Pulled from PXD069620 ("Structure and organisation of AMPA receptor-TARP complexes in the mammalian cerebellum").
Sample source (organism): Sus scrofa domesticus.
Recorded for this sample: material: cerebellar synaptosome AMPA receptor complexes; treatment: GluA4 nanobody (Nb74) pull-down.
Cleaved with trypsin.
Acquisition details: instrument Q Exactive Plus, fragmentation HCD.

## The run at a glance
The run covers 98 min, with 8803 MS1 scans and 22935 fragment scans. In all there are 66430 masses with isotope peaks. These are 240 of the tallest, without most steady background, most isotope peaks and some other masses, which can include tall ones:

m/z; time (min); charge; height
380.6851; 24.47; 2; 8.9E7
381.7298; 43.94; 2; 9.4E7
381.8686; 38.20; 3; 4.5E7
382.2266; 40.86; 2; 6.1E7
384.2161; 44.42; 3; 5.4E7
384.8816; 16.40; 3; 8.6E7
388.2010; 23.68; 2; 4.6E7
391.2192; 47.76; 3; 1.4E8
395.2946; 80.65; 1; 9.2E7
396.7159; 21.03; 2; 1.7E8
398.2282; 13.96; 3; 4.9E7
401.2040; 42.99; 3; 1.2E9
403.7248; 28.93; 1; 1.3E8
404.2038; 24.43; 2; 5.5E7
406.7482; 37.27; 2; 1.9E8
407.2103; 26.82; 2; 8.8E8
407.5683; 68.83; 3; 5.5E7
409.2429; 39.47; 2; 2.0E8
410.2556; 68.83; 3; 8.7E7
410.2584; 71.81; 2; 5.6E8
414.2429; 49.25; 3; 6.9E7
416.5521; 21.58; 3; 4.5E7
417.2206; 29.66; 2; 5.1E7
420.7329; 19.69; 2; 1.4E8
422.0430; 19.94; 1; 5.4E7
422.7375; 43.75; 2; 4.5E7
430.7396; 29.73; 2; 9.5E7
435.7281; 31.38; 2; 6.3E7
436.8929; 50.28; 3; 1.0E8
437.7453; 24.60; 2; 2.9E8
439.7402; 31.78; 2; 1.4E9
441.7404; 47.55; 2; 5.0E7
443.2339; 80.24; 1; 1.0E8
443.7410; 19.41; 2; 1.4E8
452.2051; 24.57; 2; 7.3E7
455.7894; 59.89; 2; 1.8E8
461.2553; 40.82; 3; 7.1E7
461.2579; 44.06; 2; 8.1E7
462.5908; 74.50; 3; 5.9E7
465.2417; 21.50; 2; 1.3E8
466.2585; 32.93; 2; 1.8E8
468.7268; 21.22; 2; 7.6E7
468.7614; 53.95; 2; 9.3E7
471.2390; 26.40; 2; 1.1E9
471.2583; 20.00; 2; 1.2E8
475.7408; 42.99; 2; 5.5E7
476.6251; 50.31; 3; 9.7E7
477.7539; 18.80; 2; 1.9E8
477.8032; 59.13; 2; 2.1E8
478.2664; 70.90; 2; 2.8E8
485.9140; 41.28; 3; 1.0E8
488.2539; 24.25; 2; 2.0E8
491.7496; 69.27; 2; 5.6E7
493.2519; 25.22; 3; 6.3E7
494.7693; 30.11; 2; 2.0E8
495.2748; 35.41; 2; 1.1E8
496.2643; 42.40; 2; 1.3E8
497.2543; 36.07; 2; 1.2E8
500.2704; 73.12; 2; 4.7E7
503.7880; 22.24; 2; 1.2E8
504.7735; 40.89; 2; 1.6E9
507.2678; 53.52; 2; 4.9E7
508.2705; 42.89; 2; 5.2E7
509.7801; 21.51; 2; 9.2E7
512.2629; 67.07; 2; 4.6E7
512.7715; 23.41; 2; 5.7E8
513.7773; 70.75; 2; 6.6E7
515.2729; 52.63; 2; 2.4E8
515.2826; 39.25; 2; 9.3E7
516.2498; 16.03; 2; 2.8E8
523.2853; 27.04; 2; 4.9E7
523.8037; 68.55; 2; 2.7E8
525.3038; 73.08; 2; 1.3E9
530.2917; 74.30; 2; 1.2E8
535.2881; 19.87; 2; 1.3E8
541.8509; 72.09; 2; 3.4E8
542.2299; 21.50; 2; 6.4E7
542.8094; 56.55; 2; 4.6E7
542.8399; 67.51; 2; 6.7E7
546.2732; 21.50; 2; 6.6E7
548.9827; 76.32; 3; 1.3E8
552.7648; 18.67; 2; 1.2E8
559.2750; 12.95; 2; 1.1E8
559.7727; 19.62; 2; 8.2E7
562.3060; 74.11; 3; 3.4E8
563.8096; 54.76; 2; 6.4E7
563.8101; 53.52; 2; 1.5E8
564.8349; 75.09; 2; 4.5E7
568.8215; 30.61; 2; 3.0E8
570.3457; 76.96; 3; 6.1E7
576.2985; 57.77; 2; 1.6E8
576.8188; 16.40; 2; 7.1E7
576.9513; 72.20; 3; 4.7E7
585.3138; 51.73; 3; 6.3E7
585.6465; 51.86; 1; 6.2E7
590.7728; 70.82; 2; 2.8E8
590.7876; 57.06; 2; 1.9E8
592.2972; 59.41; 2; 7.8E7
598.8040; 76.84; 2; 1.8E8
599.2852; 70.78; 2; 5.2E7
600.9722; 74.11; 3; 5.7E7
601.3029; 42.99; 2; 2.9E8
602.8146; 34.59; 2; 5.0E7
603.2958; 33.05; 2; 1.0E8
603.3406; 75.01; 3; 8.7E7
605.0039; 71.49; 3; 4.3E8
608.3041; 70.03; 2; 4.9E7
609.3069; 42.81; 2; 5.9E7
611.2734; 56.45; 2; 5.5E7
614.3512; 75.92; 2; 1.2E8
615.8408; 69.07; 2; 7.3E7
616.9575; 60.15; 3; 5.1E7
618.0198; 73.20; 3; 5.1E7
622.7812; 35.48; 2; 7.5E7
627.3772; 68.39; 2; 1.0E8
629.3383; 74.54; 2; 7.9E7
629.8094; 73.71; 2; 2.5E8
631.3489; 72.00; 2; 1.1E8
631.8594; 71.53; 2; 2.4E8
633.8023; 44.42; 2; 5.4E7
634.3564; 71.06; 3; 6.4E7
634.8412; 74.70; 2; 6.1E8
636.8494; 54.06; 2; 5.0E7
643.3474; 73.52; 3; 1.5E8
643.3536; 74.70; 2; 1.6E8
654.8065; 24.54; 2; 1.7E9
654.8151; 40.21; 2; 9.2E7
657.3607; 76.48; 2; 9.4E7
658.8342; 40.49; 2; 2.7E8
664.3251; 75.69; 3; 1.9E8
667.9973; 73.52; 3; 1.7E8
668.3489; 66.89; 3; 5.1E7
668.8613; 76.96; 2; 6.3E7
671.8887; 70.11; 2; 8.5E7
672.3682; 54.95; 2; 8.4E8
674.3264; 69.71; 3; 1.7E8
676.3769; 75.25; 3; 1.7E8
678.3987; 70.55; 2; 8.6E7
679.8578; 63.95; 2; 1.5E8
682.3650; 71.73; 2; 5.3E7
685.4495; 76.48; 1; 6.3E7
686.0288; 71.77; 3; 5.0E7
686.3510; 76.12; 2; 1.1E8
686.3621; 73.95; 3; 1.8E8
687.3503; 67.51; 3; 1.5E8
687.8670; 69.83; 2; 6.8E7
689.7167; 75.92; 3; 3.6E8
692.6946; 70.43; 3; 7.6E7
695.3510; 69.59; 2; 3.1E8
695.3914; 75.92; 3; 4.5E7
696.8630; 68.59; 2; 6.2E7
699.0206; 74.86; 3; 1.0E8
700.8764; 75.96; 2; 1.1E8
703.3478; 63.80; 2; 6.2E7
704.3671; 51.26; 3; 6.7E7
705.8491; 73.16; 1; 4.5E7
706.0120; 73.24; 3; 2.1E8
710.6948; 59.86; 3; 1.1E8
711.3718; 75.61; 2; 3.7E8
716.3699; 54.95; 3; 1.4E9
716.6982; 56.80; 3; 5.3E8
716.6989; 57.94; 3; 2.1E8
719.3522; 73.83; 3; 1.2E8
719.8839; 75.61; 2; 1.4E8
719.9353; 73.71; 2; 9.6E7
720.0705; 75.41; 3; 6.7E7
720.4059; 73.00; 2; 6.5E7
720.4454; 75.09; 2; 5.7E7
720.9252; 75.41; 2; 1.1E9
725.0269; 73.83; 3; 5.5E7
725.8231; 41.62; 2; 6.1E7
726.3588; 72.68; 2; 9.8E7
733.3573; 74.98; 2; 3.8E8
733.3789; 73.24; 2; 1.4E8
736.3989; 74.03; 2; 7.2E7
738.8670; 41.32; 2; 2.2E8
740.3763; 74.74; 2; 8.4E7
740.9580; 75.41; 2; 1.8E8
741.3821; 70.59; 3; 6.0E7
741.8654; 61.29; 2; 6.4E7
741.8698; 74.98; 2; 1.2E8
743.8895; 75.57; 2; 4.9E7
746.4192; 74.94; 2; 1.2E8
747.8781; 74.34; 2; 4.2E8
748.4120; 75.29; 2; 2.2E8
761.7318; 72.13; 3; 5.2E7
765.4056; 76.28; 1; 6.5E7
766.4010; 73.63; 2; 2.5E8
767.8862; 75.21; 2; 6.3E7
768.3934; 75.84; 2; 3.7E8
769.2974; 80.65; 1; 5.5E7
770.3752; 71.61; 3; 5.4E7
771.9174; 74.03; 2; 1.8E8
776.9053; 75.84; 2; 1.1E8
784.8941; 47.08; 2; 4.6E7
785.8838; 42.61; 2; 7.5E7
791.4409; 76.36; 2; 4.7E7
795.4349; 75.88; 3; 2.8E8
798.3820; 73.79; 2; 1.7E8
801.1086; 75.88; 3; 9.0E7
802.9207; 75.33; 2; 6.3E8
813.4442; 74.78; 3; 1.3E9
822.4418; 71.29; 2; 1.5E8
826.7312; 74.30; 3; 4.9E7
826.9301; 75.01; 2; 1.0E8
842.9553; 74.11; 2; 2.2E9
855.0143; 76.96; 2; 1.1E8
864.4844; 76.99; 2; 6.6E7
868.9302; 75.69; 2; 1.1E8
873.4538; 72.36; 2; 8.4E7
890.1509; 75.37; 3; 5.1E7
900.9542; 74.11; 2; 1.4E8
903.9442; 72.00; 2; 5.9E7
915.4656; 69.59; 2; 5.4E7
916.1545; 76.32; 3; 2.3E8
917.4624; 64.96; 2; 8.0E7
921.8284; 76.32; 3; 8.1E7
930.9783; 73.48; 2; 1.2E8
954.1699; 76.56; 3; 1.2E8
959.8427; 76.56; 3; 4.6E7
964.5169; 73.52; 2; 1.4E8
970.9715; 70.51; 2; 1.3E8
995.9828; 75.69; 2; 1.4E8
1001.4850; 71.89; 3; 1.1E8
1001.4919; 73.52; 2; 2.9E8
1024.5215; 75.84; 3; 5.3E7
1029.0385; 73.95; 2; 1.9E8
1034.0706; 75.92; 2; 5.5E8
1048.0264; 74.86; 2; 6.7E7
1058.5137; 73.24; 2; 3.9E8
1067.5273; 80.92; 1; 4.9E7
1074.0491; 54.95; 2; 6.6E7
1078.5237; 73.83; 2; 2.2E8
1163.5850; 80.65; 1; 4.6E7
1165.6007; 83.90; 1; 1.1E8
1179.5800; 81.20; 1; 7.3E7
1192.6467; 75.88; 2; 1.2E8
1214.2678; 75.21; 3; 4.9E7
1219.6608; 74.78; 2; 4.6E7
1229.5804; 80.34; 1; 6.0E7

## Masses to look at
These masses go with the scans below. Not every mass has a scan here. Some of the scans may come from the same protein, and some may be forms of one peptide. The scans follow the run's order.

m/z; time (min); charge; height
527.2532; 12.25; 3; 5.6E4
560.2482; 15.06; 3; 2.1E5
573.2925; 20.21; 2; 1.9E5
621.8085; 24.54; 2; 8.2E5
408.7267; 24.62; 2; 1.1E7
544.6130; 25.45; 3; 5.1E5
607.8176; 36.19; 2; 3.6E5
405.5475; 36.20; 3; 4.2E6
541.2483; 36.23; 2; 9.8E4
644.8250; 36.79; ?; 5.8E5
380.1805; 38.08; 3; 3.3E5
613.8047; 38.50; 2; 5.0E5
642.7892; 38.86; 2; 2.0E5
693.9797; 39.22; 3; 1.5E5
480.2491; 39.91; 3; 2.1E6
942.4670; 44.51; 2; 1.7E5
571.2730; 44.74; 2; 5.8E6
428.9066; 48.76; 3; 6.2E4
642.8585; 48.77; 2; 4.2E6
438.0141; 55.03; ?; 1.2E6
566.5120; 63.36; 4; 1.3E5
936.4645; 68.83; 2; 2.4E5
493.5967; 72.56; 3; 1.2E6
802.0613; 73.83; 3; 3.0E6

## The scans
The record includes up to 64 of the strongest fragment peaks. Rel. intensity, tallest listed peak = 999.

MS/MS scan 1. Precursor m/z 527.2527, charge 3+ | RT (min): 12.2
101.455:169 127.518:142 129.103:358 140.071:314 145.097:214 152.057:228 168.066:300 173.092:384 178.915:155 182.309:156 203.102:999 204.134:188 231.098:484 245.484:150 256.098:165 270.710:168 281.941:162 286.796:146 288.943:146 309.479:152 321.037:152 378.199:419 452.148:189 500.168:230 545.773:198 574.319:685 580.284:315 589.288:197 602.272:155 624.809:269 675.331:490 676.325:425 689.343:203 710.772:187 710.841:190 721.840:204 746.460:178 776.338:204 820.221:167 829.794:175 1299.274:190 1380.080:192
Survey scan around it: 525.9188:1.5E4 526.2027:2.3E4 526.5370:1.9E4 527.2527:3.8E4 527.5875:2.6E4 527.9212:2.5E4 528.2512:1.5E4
Peak annotations: y2+ = 204.134, y4+ = 378.199, y6+ = 574.319, y7+ = 689.343, y11++ = 545.773, y12++ = 589.288, y13++ = 624.809, y14++ = 675.331, b2+ = 231.098, y1-H2O+ = 129.103, y12-H2O++ = 580.284, a2+ = 203.102, internal TA-CO = 145.097, internal TA = 173.092
Proposed peptide: TETASSGKEDPVSSGK (99%)

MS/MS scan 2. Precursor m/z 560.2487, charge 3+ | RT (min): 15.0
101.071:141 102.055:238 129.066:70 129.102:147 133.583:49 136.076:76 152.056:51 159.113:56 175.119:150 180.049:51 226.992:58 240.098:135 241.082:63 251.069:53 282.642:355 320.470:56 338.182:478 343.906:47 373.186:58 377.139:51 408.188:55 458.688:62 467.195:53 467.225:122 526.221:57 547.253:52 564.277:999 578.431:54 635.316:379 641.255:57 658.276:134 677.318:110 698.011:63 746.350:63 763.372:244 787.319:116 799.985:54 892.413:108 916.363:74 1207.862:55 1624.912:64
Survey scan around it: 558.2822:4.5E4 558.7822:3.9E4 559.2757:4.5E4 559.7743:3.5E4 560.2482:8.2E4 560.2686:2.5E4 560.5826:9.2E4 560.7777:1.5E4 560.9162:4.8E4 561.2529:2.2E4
Peak annotations: y1+ = 175.119, y2+ = 338.182, y3+ = 467.225, y4+ = 564.277, y4++ = 282.642, y5+ = 635.316, y6+ = 763.372, y7+ = 892.413, b6+ = 658.276, b7+ = 787.319, b8+ = 916.363, b8++ = 458.688, y4-NH3+ = 547.253, y6-NH3+ = 746.350, y6-H2O++ = 373.186, b5-NH3+ = 526.221, b6-NH3+ = 641.255, imm Q = 101.071, imm E = 102.055, imm Y = 136.076
Proposed peptide: NGKDQDEEQAPEYR (99%)

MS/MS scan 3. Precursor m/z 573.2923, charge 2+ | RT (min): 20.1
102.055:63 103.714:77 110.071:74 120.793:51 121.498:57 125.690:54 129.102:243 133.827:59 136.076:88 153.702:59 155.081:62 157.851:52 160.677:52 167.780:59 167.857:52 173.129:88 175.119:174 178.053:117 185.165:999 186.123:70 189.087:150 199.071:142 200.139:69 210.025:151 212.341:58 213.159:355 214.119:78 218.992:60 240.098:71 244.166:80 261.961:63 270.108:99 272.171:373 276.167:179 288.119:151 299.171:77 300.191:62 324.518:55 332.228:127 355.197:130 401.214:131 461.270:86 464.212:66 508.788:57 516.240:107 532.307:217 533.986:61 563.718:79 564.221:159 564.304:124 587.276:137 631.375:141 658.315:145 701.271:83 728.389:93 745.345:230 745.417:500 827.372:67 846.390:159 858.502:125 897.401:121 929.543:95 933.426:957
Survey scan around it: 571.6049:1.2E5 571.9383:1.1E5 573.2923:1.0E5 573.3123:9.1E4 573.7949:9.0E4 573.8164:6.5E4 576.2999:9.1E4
Peak annotations: y1+ = 175.119, y2+ = 272.171, y3+ = 401.214, y4+ = 516.240, y5+ = 587.276, y6+ = 658.315, y7+ = 745.345, y8+ = 846.390, y9+ = 933.426, b2+ = 213.159, b3+ = 300.191, a2+ = 185.165, internal ST = 189.087, imm E = 102.055
Proposed peptide: VISTSAADEPR (99%)

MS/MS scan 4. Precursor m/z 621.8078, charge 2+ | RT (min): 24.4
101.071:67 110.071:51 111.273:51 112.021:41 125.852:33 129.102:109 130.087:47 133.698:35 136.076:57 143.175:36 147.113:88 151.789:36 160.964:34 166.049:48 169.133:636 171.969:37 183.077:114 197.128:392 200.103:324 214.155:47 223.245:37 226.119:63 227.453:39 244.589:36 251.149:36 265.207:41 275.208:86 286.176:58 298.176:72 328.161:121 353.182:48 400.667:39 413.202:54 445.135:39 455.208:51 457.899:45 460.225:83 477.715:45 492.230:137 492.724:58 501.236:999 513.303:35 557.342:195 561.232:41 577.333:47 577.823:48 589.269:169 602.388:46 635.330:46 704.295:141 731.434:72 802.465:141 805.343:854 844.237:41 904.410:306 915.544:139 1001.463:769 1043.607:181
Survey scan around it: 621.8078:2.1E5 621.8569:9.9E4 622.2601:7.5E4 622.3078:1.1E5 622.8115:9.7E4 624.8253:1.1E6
Peak annotations: y4+ = 460.225, y5+ = 589.269, y6+ = 704.295, y7+ = 805.343, y8+ = 904.410, y9+ = 1001.463, y9++ = 501.236, y9-H2O++ = 492.230, y9-NH3++ = 492.724, a2+ = 101.071, a3+ = 214.155, internal PV-CO = 169.133, internal PV = 197.128, internal PVT = 298.176, internal PVTD = 413.202
Proposed peptide: AGIPVTDENGNR (99%)

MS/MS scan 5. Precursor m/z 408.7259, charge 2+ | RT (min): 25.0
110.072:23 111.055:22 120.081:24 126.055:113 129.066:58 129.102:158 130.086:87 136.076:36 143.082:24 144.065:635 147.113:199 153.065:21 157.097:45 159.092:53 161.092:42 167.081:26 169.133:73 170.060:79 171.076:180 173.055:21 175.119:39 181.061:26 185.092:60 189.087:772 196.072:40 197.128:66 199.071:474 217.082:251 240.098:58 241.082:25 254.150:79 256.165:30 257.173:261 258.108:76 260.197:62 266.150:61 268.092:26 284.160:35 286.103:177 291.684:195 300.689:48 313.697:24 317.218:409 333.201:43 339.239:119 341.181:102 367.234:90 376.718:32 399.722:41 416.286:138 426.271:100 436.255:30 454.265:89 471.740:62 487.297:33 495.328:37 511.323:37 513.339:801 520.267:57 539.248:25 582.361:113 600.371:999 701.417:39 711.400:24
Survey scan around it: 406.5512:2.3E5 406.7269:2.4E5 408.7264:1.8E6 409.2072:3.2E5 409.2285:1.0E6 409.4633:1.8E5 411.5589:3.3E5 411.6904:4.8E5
Peak annotations: y1+ = 147.113, y2+ = 260.197, y3+ = 317.218, y4+ = 416.286, y5+ = 513.339, y5++ = 257.173, y6+ = 600.371, y6++ = 300.689, y7+ = 701.417, b2+ = 217.082, y1-H2O+ = 129.102, y1-NH3+ = 130.086, y6-H2O+ = 582.361, y6-H2O++ = 291.684, b2-H2O+ = 199.071, b3-H2O+ = 286.103, b6-H2O+ = 539.248, a2+ = 189.087, parent-H2O++ = 399.722, internal VG = 157.097, internal SP-H2O = 167.081, internal PV-CO = 169.133, internal SP = 185.092, internal PV = 197.128, internal PVG = 254.150, internal SPV-H2O = 266.150, internal SPV = 284.160, internal SPVG = 341.181, internal PVGL = 367.234
Proposed peptide: DTSPVGLK (99%)

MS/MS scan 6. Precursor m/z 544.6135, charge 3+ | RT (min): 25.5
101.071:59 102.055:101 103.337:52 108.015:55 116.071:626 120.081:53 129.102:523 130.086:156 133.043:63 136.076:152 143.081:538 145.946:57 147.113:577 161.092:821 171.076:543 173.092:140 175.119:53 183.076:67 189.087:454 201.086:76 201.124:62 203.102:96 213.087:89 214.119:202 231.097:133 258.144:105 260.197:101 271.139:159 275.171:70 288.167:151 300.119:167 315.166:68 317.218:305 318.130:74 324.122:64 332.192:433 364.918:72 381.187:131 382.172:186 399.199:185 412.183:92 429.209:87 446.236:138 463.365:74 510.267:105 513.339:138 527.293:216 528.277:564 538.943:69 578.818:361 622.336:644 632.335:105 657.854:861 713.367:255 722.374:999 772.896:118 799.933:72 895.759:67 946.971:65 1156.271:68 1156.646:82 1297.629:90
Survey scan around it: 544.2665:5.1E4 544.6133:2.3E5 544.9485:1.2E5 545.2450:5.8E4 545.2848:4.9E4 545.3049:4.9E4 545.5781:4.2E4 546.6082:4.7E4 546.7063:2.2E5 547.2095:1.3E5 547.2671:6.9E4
Relative to scan 5, this peptide measures about 815.38 Da heavier. Shared peaks include scan 5's y1+, y2+, y3+ and y5+.
Peak annotations: y1+ = 147.113, y2+ = 260.197, y3+ = 317.218, y5+ = 513.339, y11++ = 578.818, y12++ = 622.336, y13++ = 657.854, y14++ = 722.374, y15++ = 772.896, b2+ = 189.087, b3+ = 318.130, y1-H2O+ = 129.102, y1-NH3+ = 130.086, y14-H2O++ = 713.367, b2-H2O+ = 171.076, b3-H2O+ = 300.119, a2+ = 161.092, parent-NH3+++ = 538.943, internal EA-CO = 173.092, internal EA-H2O = 183.076, internal EA = 201.086, internal TE-CO = 203.102, internal TE-H2O = 213.087, internal TE = 231.097, imm E = 102.055
Proposed peptide: STEASPSRDTSPVGLK (99%)

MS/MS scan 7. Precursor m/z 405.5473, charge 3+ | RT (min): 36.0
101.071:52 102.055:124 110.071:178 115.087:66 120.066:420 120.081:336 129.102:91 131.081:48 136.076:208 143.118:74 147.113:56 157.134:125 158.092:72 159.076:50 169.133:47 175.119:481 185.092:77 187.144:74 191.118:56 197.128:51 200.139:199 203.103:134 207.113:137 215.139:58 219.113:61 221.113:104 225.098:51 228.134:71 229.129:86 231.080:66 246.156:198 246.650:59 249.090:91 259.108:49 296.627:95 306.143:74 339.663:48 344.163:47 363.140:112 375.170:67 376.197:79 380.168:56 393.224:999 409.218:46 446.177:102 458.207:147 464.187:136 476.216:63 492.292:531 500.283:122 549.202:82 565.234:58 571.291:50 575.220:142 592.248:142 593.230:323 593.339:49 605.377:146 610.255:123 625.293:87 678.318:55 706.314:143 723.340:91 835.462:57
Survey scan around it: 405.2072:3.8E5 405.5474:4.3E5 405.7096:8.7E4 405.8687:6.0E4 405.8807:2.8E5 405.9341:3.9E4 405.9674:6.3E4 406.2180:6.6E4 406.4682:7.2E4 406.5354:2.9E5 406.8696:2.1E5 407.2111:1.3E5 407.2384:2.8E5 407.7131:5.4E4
Peak annotations: y1+ = 175.119, y2+ = 246.156, y3+ = 393.224, y4+ = 492.292, y4++ = 246.650, y5+ = 605.377, y7+ = 835.462, b3+ = 380.168, b5+ = 610.255, b6+ = 723.340, y1-NH3+ = 158.092, y2-NH3+ = 229.129, y3-NH3+ = 376.197, b2-H2O+ = 225.098, b3-NH3+ = 363.140, b4-NH3+ = 464.187, b5-H2O+ = 592.248, b5-NH3+ = 593.230, b5-H2O++ = 296.627, b6-NH3+ = 706.314, a1+ = 101.071, internal FA-CO = 191.118, internal FA = 219.113, imm E = 102.055, imm H = 110.071, imm F = 120.081
Proposed peptide: QNHTEIVFAR (99%)

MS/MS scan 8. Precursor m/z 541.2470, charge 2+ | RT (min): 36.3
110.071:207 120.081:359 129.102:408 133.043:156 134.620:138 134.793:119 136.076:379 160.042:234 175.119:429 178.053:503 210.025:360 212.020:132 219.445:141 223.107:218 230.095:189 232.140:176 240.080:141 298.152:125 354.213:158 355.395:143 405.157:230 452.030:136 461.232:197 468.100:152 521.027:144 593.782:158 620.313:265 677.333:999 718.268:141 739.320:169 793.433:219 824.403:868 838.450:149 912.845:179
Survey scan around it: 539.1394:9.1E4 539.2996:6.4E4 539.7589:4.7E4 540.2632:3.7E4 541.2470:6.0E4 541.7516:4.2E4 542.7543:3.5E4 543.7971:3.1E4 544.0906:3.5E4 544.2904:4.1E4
Peak annotations: y1+ = 175.119, y2+ = 232.140, y5+ = 620.313, y6+ = 677.333, y7+ = 824.403, y8++ = 461.232, b3+ = 405.157, b2-H2O+ = 240.080, a1+ = 133.043, a2+ = 230.095, imm F = 120.081, imm Y = 136.076
Proposed peptide: C[Carbamidomethyl]PFGPYQGR (99%)

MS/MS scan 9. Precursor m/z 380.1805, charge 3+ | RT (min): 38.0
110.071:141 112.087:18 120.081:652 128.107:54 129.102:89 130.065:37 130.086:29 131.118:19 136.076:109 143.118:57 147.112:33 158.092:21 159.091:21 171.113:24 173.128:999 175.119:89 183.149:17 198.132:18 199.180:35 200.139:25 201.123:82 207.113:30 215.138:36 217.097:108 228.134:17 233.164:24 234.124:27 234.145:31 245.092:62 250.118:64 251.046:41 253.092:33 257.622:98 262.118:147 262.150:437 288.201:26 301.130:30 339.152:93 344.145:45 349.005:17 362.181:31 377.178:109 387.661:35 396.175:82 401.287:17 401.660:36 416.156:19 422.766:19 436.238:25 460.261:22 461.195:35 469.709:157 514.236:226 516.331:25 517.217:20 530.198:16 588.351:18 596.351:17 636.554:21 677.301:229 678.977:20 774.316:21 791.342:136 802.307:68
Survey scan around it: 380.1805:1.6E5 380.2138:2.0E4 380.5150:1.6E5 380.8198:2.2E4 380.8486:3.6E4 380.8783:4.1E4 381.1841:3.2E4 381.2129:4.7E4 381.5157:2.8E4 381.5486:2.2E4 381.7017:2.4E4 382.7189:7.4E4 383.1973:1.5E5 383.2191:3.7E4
Peak annotations: y1+ = 175.119, y2+ = 262.150, y3+ = 377.178, y4+ = 514.236, y4++ = 257.622, y5+ = 677.301, y5++ = 339.152, y6+ = 791.342, y6++ = 396.175, y7++ = 469.709, b2+ = 201.123, y1-NH3+ = 158.092, y6-NH3+ = 774.316, y6-NH3++ = 387.661, y7-NH3++ = 461.195, a2+ = 173.128, internal FN-CO = 234.124, internal HD = 253.092, internal FN = 262.118, internal YH = 301.130, internal YHD = 416.156, internal NYHD = 530.198, imm H = 110.071, imm R-NH3 = 112.087, imm F = 120.081, imm Y = 136.076
Proposed peptide: SLFNYHDSR (99%)

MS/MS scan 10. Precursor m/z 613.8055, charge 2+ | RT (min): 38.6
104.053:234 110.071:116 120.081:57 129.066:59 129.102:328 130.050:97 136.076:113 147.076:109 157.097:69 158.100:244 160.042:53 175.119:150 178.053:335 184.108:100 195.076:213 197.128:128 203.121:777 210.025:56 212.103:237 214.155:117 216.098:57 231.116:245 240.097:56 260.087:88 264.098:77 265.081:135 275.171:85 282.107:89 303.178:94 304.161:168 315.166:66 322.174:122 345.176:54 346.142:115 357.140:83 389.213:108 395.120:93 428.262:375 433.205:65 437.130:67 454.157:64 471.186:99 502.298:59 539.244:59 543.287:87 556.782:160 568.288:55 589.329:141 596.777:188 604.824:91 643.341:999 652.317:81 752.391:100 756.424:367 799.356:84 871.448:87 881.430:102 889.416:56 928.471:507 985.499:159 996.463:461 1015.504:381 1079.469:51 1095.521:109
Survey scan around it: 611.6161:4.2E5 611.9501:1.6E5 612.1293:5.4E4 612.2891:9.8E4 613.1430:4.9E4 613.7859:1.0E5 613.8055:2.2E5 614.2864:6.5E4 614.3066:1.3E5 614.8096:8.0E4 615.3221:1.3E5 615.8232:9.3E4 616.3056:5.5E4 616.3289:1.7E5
Peak annotations: y1+ = 175.119, y2+ = 304.161, y3+ = 433.205, y5+ = 643.341, y5++ = 322.174, y6+ = 756.424, y7+ = 871.448, y8+ = 928.471, y9+ = 1015.504, y10++ = 556.782, b2+ = 212.103, b5+ = 471.186, y10-NH3+ = 1095.521, b2-NH3+ = 195.076, b3-NH3+ = 282.107, b5-NH3+ = 454.157, a2+ = 184.108, internal SGD = 260.087, internal PSGD = 357.140
Proposed peptide: NPSGDIPLEER (99%)

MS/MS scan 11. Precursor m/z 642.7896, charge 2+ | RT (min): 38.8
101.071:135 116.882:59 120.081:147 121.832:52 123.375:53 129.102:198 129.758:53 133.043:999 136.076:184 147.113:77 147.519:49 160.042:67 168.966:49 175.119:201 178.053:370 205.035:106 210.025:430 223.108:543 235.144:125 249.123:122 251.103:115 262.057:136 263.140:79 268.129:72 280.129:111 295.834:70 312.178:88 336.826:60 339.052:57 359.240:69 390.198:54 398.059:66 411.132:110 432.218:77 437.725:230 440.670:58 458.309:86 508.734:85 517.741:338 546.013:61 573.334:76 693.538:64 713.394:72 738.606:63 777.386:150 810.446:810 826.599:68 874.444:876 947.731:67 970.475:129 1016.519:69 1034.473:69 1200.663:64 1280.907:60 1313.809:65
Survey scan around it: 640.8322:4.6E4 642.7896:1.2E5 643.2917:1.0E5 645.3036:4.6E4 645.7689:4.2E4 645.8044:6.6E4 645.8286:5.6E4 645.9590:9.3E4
Peak annotations: y1+ = 175.119, y3+ = 359.240, y4+ = 458.309, y5+ = 573.334, y7+ = 777.386, y8+ = 874.444, y8++ = 437.725, y9+ = 1034.473, y9++ = 517.741, b2+ = 251.103, b3+ = 411.132, y7-CH4SO+ = 713.394, y8-CH4SO+ = 810.446, y9-CH4SO+ = 970.475, y9-H2O++ = 508.734, a2+ = 223.108, imm C(cam) = 133.043, imm Y = 136.076
Proposed peptide: SYC[Carbamidomethyl]PGM[Oxidation]DVALR (98%)

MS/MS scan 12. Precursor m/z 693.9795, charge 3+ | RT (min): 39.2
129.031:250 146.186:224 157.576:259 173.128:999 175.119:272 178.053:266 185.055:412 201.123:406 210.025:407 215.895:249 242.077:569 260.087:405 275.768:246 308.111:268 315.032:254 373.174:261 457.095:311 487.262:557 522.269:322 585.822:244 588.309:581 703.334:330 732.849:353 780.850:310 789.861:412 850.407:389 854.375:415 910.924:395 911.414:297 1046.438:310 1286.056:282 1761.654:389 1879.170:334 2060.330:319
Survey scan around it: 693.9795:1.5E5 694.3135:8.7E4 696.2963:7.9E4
Peak annotations: y1+ = 175.119, y4+ = 487.262, y5+ = 588.309, y6+ = 703.334, y7+ = 850.407, y14++ = 789.861, y15++ = 854.375, y16++ = 910.924, b3+ = 260.087, b4+ = 373.174, b10+ = 1046.438, y14-H2O++ = 780.850, b2-H2O+ = 185.055, b3-H2O+ = 242.077
Proposed peptide: DSGLEDGRESPSFDTPSQR (99%)

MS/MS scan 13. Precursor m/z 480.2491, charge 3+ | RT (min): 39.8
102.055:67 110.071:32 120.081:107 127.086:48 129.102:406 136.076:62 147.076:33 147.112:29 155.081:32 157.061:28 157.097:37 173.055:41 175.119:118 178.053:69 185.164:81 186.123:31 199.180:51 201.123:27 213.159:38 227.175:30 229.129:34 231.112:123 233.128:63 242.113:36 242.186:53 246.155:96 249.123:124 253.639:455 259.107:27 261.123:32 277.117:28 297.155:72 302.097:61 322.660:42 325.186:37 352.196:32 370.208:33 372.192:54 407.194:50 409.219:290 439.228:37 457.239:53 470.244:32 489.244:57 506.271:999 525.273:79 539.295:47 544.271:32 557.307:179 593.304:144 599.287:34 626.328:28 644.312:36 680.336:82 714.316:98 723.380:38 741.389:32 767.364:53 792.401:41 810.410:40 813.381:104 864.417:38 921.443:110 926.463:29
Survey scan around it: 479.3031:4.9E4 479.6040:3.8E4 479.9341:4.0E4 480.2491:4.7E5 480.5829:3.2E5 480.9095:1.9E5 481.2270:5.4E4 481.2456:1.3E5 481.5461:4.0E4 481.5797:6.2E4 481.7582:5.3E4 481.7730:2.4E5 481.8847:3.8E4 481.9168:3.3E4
Peak annotations: y1+ = 175.119, y2+ = 246.155, y3+ = 409.219, y4+ = 506.271, y4++ = 253.639, y5+ = 593.304, y5++ = 297.155, y6+ = 680.336, y7+ = 767.364, y8+ = 864.417, y9+ = 921.443, y10++ = 525.273, b2+ = 277.117, y2-NH3+ = 229.129, y4-NH3+ = 489.244, b2-H2O+ = 259.107, b3-H2O+ = 372.192, b5-H2O+ = 557.307, b7-H2O+ = 741.389, a1+ = 102.055, a2+ = 249.123, internal GP-CO = 127.086, internal GP = 155.081, internal KG = 186.123, internal PY-CO = 233.128, internal GPS = 242.113, internal LK = 242.186, internal PY = 261.123, internal KGPS = 370.208, imm F = 120.081, imm Y = 136.076
Proposed peptide: EFLKGPSSSPYAR (99%)

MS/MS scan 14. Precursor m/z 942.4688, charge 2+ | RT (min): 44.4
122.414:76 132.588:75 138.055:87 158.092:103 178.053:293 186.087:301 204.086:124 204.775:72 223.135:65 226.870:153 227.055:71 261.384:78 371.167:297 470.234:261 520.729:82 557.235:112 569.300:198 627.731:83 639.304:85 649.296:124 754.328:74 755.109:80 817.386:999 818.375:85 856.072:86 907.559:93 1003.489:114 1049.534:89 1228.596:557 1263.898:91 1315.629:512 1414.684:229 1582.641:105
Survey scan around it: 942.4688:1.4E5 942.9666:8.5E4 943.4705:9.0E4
Peak annotations: y5+ = 649.296, y7+ = 817.386, y9+ = 1003.489, y11+ = 1228.596, y12+ = 1315.629, b2+ = 186.087, b4+ = 371.167, b5+ = 470.234, b6+ = 569.300, b7-NH3+ = 639.304, b11-H2O+ = 1049.534, a2+ = 158.092, internal PAC[Carbamidomethyl]VE = 557.235
Proposed peptide: NAGQVVSPQSVPAC[Carbamidomethyl]VENK (90%)

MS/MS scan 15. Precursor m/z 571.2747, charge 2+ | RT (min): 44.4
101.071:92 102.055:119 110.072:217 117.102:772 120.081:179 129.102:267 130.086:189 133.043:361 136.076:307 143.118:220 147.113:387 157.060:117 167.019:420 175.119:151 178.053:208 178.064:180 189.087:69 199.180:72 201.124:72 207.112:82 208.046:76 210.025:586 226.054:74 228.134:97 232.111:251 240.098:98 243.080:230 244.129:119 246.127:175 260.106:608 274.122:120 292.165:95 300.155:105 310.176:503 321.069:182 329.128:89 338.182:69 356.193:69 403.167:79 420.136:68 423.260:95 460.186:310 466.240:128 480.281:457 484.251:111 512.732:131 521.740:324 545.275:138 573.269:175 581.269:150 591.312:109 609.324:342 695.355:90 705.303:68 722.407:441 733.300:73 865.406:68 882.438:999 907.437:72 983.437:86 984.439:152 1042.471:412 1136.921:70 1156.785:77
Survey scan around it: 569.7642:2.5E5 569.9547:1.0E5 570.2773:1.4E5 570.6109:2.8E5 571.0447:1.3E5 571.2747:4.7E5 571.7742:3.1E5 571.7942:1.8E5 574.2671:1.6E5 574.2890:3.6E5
Peak annotations: y1+ = 147.113, y2+ = 310.176, y3+ = 423.260, y4+ = 480.281, y5+ = 609.324, y6+ = 722.407, y7+ = 882.438, y8+ = 1042.471, y8++ = 521.740, b2+ = 260.106, b3+ = 420.136, y1-H2O+ = 129.102, y1-NH3+ = 130.086, y2-H2O+ = 292.165, y5-H2O+ = 591.312, y7-NH3+ = 865.406, y8-H2O++ = 512.732, a2+ = 232.111, internal C[Carbamidomethyl]I-CO = 246.127, internal C[Carbamidomethyl]I = 274.122, internal IEG = 300.155, internal C[Carbamidomethyl]C[Carbamidomethyl] = 321.069, internal C[Carbamidomethyl]IE = 403.167, internal C[Carbamidomethyl]IEG = 460.186, imm E = 102.055, imm C(cam) = 133.043, imm Y = 136.076
Proposed peptide: VC[Carbamidomethyl]C[Carbamidomethyl]IEGIYK (99%)

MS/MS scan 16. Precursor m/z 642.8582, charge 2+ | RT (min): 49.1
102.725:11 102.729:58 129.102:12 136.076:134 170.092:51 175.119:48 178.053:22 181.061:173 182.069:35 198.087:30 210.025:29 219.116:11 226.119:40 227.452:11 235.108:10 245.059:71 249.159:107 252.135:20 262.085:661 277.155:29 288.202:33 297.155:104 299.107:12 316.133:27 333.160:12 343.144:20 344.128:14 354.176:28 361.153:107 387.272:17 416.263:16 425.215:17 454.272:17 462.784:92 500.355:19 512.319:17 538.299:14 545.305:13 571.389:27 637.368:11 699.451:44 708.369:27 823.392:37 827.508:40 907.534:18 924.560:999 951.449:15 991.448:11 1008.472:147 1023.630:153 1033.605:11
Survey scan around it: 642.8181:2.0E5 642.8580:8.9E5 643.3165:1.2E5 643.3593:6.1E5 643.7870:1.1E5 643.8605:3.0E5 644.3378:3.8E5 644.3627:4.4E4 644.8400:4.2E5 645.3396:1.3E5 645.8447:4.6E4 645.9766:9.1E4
Peak annotations: y1+ = 175.119, y2+ = 288.202, y3+ = 387.272, y4+ = 500.355, y5+ = 571.389, y6+ = 699.451, y7+ = 827.508, y8+ = 924.560, y8++ = 462.784, y9+ = 1023.630, y9++ = 512.319, b2+ = 262.085, b3+ = 361.153, y8-NH3+ = 907.534, y8-NH3++ = 454.272, b2-CH4SO+ = 198.087, b2-NH3+ = 245.059, b3-CH4SO+ = 297.155, b3-H2O+ = 343.144, b3-NH3+ = 344.128, a3+ = 333.160, internal PQ = 226.119, internal PQQ = 354.176, internal PQQA = 425.215, internal PQQAL = 538.299, internal PQQALV = 637.368
Proposed peptide: NM[Oxidation]VPQQALVIR (99%)

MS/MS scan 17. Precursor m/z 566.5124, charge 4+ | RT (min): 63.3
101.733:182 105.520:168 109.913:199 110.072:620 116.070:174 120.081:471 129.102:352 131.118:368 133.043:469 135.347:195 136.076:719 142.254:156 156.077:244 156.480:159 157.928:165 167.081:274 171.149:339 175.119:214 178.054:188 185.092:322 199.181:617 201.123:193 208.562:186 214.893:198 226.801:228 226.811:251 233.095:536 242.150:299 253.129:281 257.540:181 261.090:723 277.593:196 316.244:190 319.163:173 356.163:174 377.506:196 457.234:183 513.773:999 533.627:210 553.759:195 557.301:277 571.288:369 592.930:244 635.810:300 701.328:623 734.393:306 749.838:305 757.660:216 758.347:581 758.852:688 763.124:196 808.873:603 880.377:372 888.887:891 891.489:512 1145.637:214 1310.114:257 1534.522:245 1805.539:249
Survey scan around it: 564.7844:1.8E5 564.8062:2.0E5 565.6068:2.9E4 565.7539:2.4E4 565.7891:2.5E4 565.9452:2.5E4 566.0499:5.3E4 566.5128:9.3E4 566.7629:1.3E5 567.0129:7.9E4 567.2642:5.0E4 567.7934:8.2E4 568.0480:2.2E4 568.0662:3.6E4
Peak annotations: y1+ = 175.119, y7++ = 457.234, y8++ = 513.773, y9++ = 571.288, y10++ = 635.810, y11++ = 701.328, y12++ = 758.347, y13++ = 808.873, y14++ = 888.887, y14+++ = 592.930, b2+ = 261.090, y12-NH3++ = 749.838, y14-NH3++ = 880.377, b3-H2O+ = 356.163, a2+ = 233.095, imm H = 110.072, imm C(cam) = 133.043, y12++ M+1 = 758.852
Proposed peptide: EMLIC[Carbamidomethyl]TNMEDLRDQTHTR (99%)

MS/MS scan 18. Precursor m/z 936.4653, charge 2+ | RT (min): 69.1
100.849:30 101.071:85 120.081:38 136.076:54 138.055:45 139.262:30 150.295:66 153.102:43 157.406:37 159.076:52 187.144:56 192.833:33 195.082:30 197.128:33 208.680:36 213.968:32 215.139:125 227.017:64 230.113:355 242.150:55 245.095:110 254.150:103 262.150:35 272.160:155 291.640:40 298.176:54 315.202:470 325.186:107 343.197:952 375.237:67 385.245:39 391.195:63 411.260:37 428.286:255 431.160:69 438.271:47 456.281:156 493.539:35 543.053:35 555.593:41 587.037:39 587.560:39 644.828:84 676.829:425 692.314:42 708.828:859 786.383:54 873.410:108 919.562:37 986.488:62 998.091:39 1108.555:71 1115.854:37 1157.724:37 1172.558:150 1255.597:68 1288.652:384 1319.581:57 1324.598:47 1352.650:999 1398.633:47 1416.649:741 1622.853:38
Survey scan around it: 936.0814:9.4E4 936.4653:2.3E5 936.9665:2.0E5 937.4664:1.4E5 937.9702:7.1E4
Peak annotations: y2+ = 262.150, y3+ = 375.237, y6+ = 786.383, y7+ = 873.410, y8+ = 986.488, y10+ = 1172.558, y11+ = 1319.581, y12+ = 1416.649, y12++ = 708.828, b2+ = 215.139, b3+ = 272.160, b4+ = 343.197, b5+ = 456.281, y10-CH4SO+ = 1108.555, y11-CH4SO+ = 1255.597, y12-CH4SO+ = 1352.650, y12-H2O+ = 1398.633, y12-CH4SO++ = 676.829, b2-H2O+ = 197.128, b3-H2O+ = 254.150, b4-H2O+ = 325.186, b5-H2O+ = 438.271, a2+ = 187.144, a4+ = 315.202, a5+ = 428.286, internal TG = 159.076, internal TGA = 230.113, internal GAI = 242.150, internal PM[Oxidation] = 245.095, internal PM[Oxidation]GE = 431.160, imm Y = 136.076
Proposed peptide: ITGAIPM[Oxidation]GELSM[Oxidation]YTLSR (99%)

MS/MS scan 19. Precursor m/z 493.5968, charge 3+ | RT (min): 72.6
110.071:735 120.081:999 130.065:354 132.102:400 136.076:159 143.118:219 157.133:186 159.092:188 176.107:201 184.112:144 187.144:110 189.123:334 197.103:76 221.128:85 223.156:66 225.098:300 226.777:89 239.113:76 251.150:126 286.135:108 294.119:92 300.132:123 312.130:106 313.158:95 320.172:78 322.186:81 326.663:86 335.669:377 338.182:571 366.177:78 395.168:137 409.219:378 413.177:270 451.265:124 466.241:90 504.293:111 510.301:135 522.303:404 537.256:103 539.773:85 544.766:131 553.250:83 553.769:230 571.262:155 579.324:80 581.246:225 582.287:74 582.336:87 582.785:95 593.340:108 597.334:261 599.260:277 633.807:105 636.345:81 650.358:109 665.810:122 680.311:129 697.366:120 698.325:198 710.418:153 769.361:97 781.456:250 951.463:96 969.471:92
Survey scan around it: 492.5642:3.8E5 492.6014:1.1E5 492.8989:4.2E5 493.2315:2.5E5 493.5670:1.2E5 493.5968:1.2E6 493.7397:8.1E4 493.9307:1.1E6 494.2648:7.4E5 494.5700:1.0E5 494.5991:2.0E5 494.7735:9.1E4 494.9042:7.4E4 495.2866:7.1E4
Peak annotations: y1+ = 132.102, y2+ = 189.123, y5+ = 510.301, y6+ = 597.334, y7+ = 710.418, y8+ = 781.456, b3+ = 312.130, b4+ = 413.177, b5+ = 599.260, b5++ = 300.132, b6+ = 698.325, b7+ = 769.361, b9+ = 969.471, b10++ = 553.769, y6-H2O+ = 579.324, b3-H2O+ = 294.119, b4-H2O+ = 395.168, b5-H2O+ = 581.246, b6-H2O+ = 680.311, b9-H2O+ = 951.463, b10-H2O++ = 544.766, a5+ = 571.262, internal SH-CO = 197.103, internal HI-CO = 223.156, internal SH = 225.098, internal HT = 239.113, internal HI = 251.150, internal LSH-H2O = 320.172, internal HIA = 322.186, internal LSH = 338.182, internal ALSH = 409.219, internal LSHI = 451.265, imm H = 110.071, imm W = 159.092
Proposed peptide: SSHTWVALSHIAGL (99%)

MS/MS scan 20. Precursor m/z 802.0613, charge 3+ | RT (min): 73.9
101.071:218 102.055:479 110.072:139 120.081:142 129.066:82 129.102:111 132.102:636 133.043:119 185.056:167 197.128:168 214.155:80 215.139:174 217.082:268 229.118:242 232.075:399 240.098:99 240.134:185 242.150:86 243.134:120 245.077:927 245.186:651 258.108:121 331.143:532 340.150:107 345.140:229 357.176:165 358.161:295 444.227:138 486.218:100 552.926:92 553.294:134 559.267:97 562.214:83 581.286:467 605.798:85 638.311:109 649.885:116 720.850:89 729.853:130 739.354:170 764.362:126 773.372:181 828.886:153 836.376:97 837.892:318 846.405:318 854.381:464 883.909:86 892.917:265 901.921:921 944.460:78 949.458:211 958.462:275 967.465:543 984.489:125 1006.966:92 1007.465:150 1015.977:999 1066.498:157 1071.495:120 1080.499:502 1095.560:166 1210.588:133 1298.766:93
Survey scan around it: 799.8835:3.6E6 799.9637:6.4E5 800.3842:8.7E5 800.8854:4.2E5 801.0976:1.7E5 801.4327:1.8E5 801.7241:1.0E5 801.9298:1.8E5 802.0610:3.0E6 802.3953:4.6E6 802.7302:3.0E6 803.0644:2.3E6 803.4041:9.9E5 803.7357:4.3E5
Peak annotations: y1+ = 132.102, y2+ = 245.186, b2+ = 232.075, b3+ = 331.143, b4+ = 444.227, b5+ = 581.286, b6+ = 638.311, b7+ = 739.354, b8+ = 854.381, b9+ = 967.465, b10+ = 1095.560, b11+ = 1210.588, b11++ = 605.798, b13++ = 729.853, b14++ = 773.372, b15++ = 837.892, b16++ = 901.921, b17++ = 958.462, b18++ = 1015.977, b19++ = 1080.499, b8-H2O+ = 836.376, b9-H2O+ = 949.458, b13-H2O++ = 720.850, b14-H2O++ = 764.362, b15-H2O++ = 828.886, b16-H2O++ = 892.917, b18-H2O++ = 1006.966, b18-NH3++ = 1007.465, b19-H2O++ = 1071.495, a5+ = 553.294, internal QI-CO = 214.155, internal EI-CO = 215.139, internal TD = 217.082, internal DL = 229.118, internal EQ-H2O = 240.098, internal QI = 242.150, internal EI = 243.134, internal DE = 245.077, internal EQ = 258.108, internal IDE-H2O = 340.150, internal SEQ = 345.140, internal QID = 357.176, internal IDE = 358.161, internal EQID = 486.218, imm Q = 101.071, imm E = 102.055, imm H = 110.072, imm F = 120.081, imm C(cam) = 133.043
Proposed peptide: AC[Carbamidomethyl]VIHGTDLKDFTSEQIDEIL (99%)

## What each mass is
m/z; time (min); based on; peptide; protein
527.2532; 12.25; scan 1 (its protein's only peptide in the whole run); TETASSGKEDPVSSGK; GPRIN1 (rests on one peptide)
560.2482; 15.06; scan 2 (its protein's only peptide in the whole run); NGKDQDEEQAPEYR; Ig-like domain-containing protein (A0A8D1SHK2) (rests on one peptide)
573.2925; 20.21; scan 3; VISTSAADEPR; PNPLA6
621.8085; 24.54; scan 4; AGIPVTDENGNR; SFXN1
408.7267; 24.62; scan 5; DTSPVGLK; CACNG4
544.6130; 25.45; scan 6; STEASPSRDTSPVGLK; CACNG4
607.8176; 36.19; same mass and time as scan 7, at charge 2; QNHTEIVFAR; ATP1A3
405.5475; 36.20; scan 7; QNHTEIVFAR; ATP1A3
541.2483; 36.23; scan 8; C[Carbamidomethyl]PFGPYQGR; PNPLA6
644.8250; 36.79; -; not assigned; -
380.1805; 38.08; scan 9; SLFNYHDSR; SEPTIN10
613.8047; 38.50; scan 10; NPSGDIPLEER; TMEM30A
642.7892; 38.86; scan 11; SYC[Carbamidomethyl]PGM[Oxidation]DVALR; ATP1A3
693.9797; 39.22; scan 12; DSGLEDGRESPSFDTPSQR; Anion exchange protein (A0A8D0VXD6)
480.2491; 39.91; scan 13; EFLKGPSSSPYAR; CACNG4
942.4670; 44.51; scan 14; NAGQVVSPQSVPAC[Carbamidomethyl]VENK; Anion exchange protein (A0A8D0VXD6)
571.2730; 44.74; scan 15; VC[Carbamidomethyl]C[Carbamidomethyl]IEGIYK; CACNG4
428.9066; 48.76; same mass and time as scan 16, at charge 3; NM[Oxidation]VPQQALVIR; ATP1A3
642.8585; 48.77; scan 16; NM[Oxidation]VPQQALVIR; ATP1A3
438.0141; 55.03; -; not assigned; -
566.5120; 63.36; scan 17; EMLIC[Carbamidomethyl]TNMEDLRDQTHTR; SEPTIN10
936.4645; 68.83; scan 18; ITGAIPM[Oxidation]GELSM[Oxidation]YTLSR; CACNG4
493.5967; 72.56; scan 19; SSHTWVALSHIAGL; ATP1A3
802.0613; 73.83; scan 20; AC[Carbamidomethyl]VIHGTDLKDFTSEQIDEIL; ATP1A3

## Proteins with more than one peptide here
- Scans 3 and 8: 2 peptides of lysophospholipase (PNPLA6, A0A0B8S029). These scans cover residues 309-319 and 430-438 of its 1313 residues.
- Scans 5, 6, 13, 15 and 18: 5 peptides of Voltage-dependent calcium channel gamma-4 subunit (CACNG4, A0A4X1SUR3). These scans cover residues 69-77, 220-232 and 249-281 of its 327 residues.
- Scans 7, 11, 16, 19 and 20: 5 peptides of Na(+)/K(+)-exchanging ATPase (ATP1A3, A0A8W4FK37). These scans cover residues 167-177, 418-431, 666-696 and 973-983 of its 1287 residues.
- Scans 9 and 17: 2 peptides of Septin 10 (SEPTIN10, A0A8D1SLK7). These scans cover residues 211-219 and 348-365 of its 502 residues.
- Scans 12 and 14: 2 peptides of Anion exchange protein (A0A8D0VXD6). These scans cover residues 80-98 and 255-272 of its 1136 residues.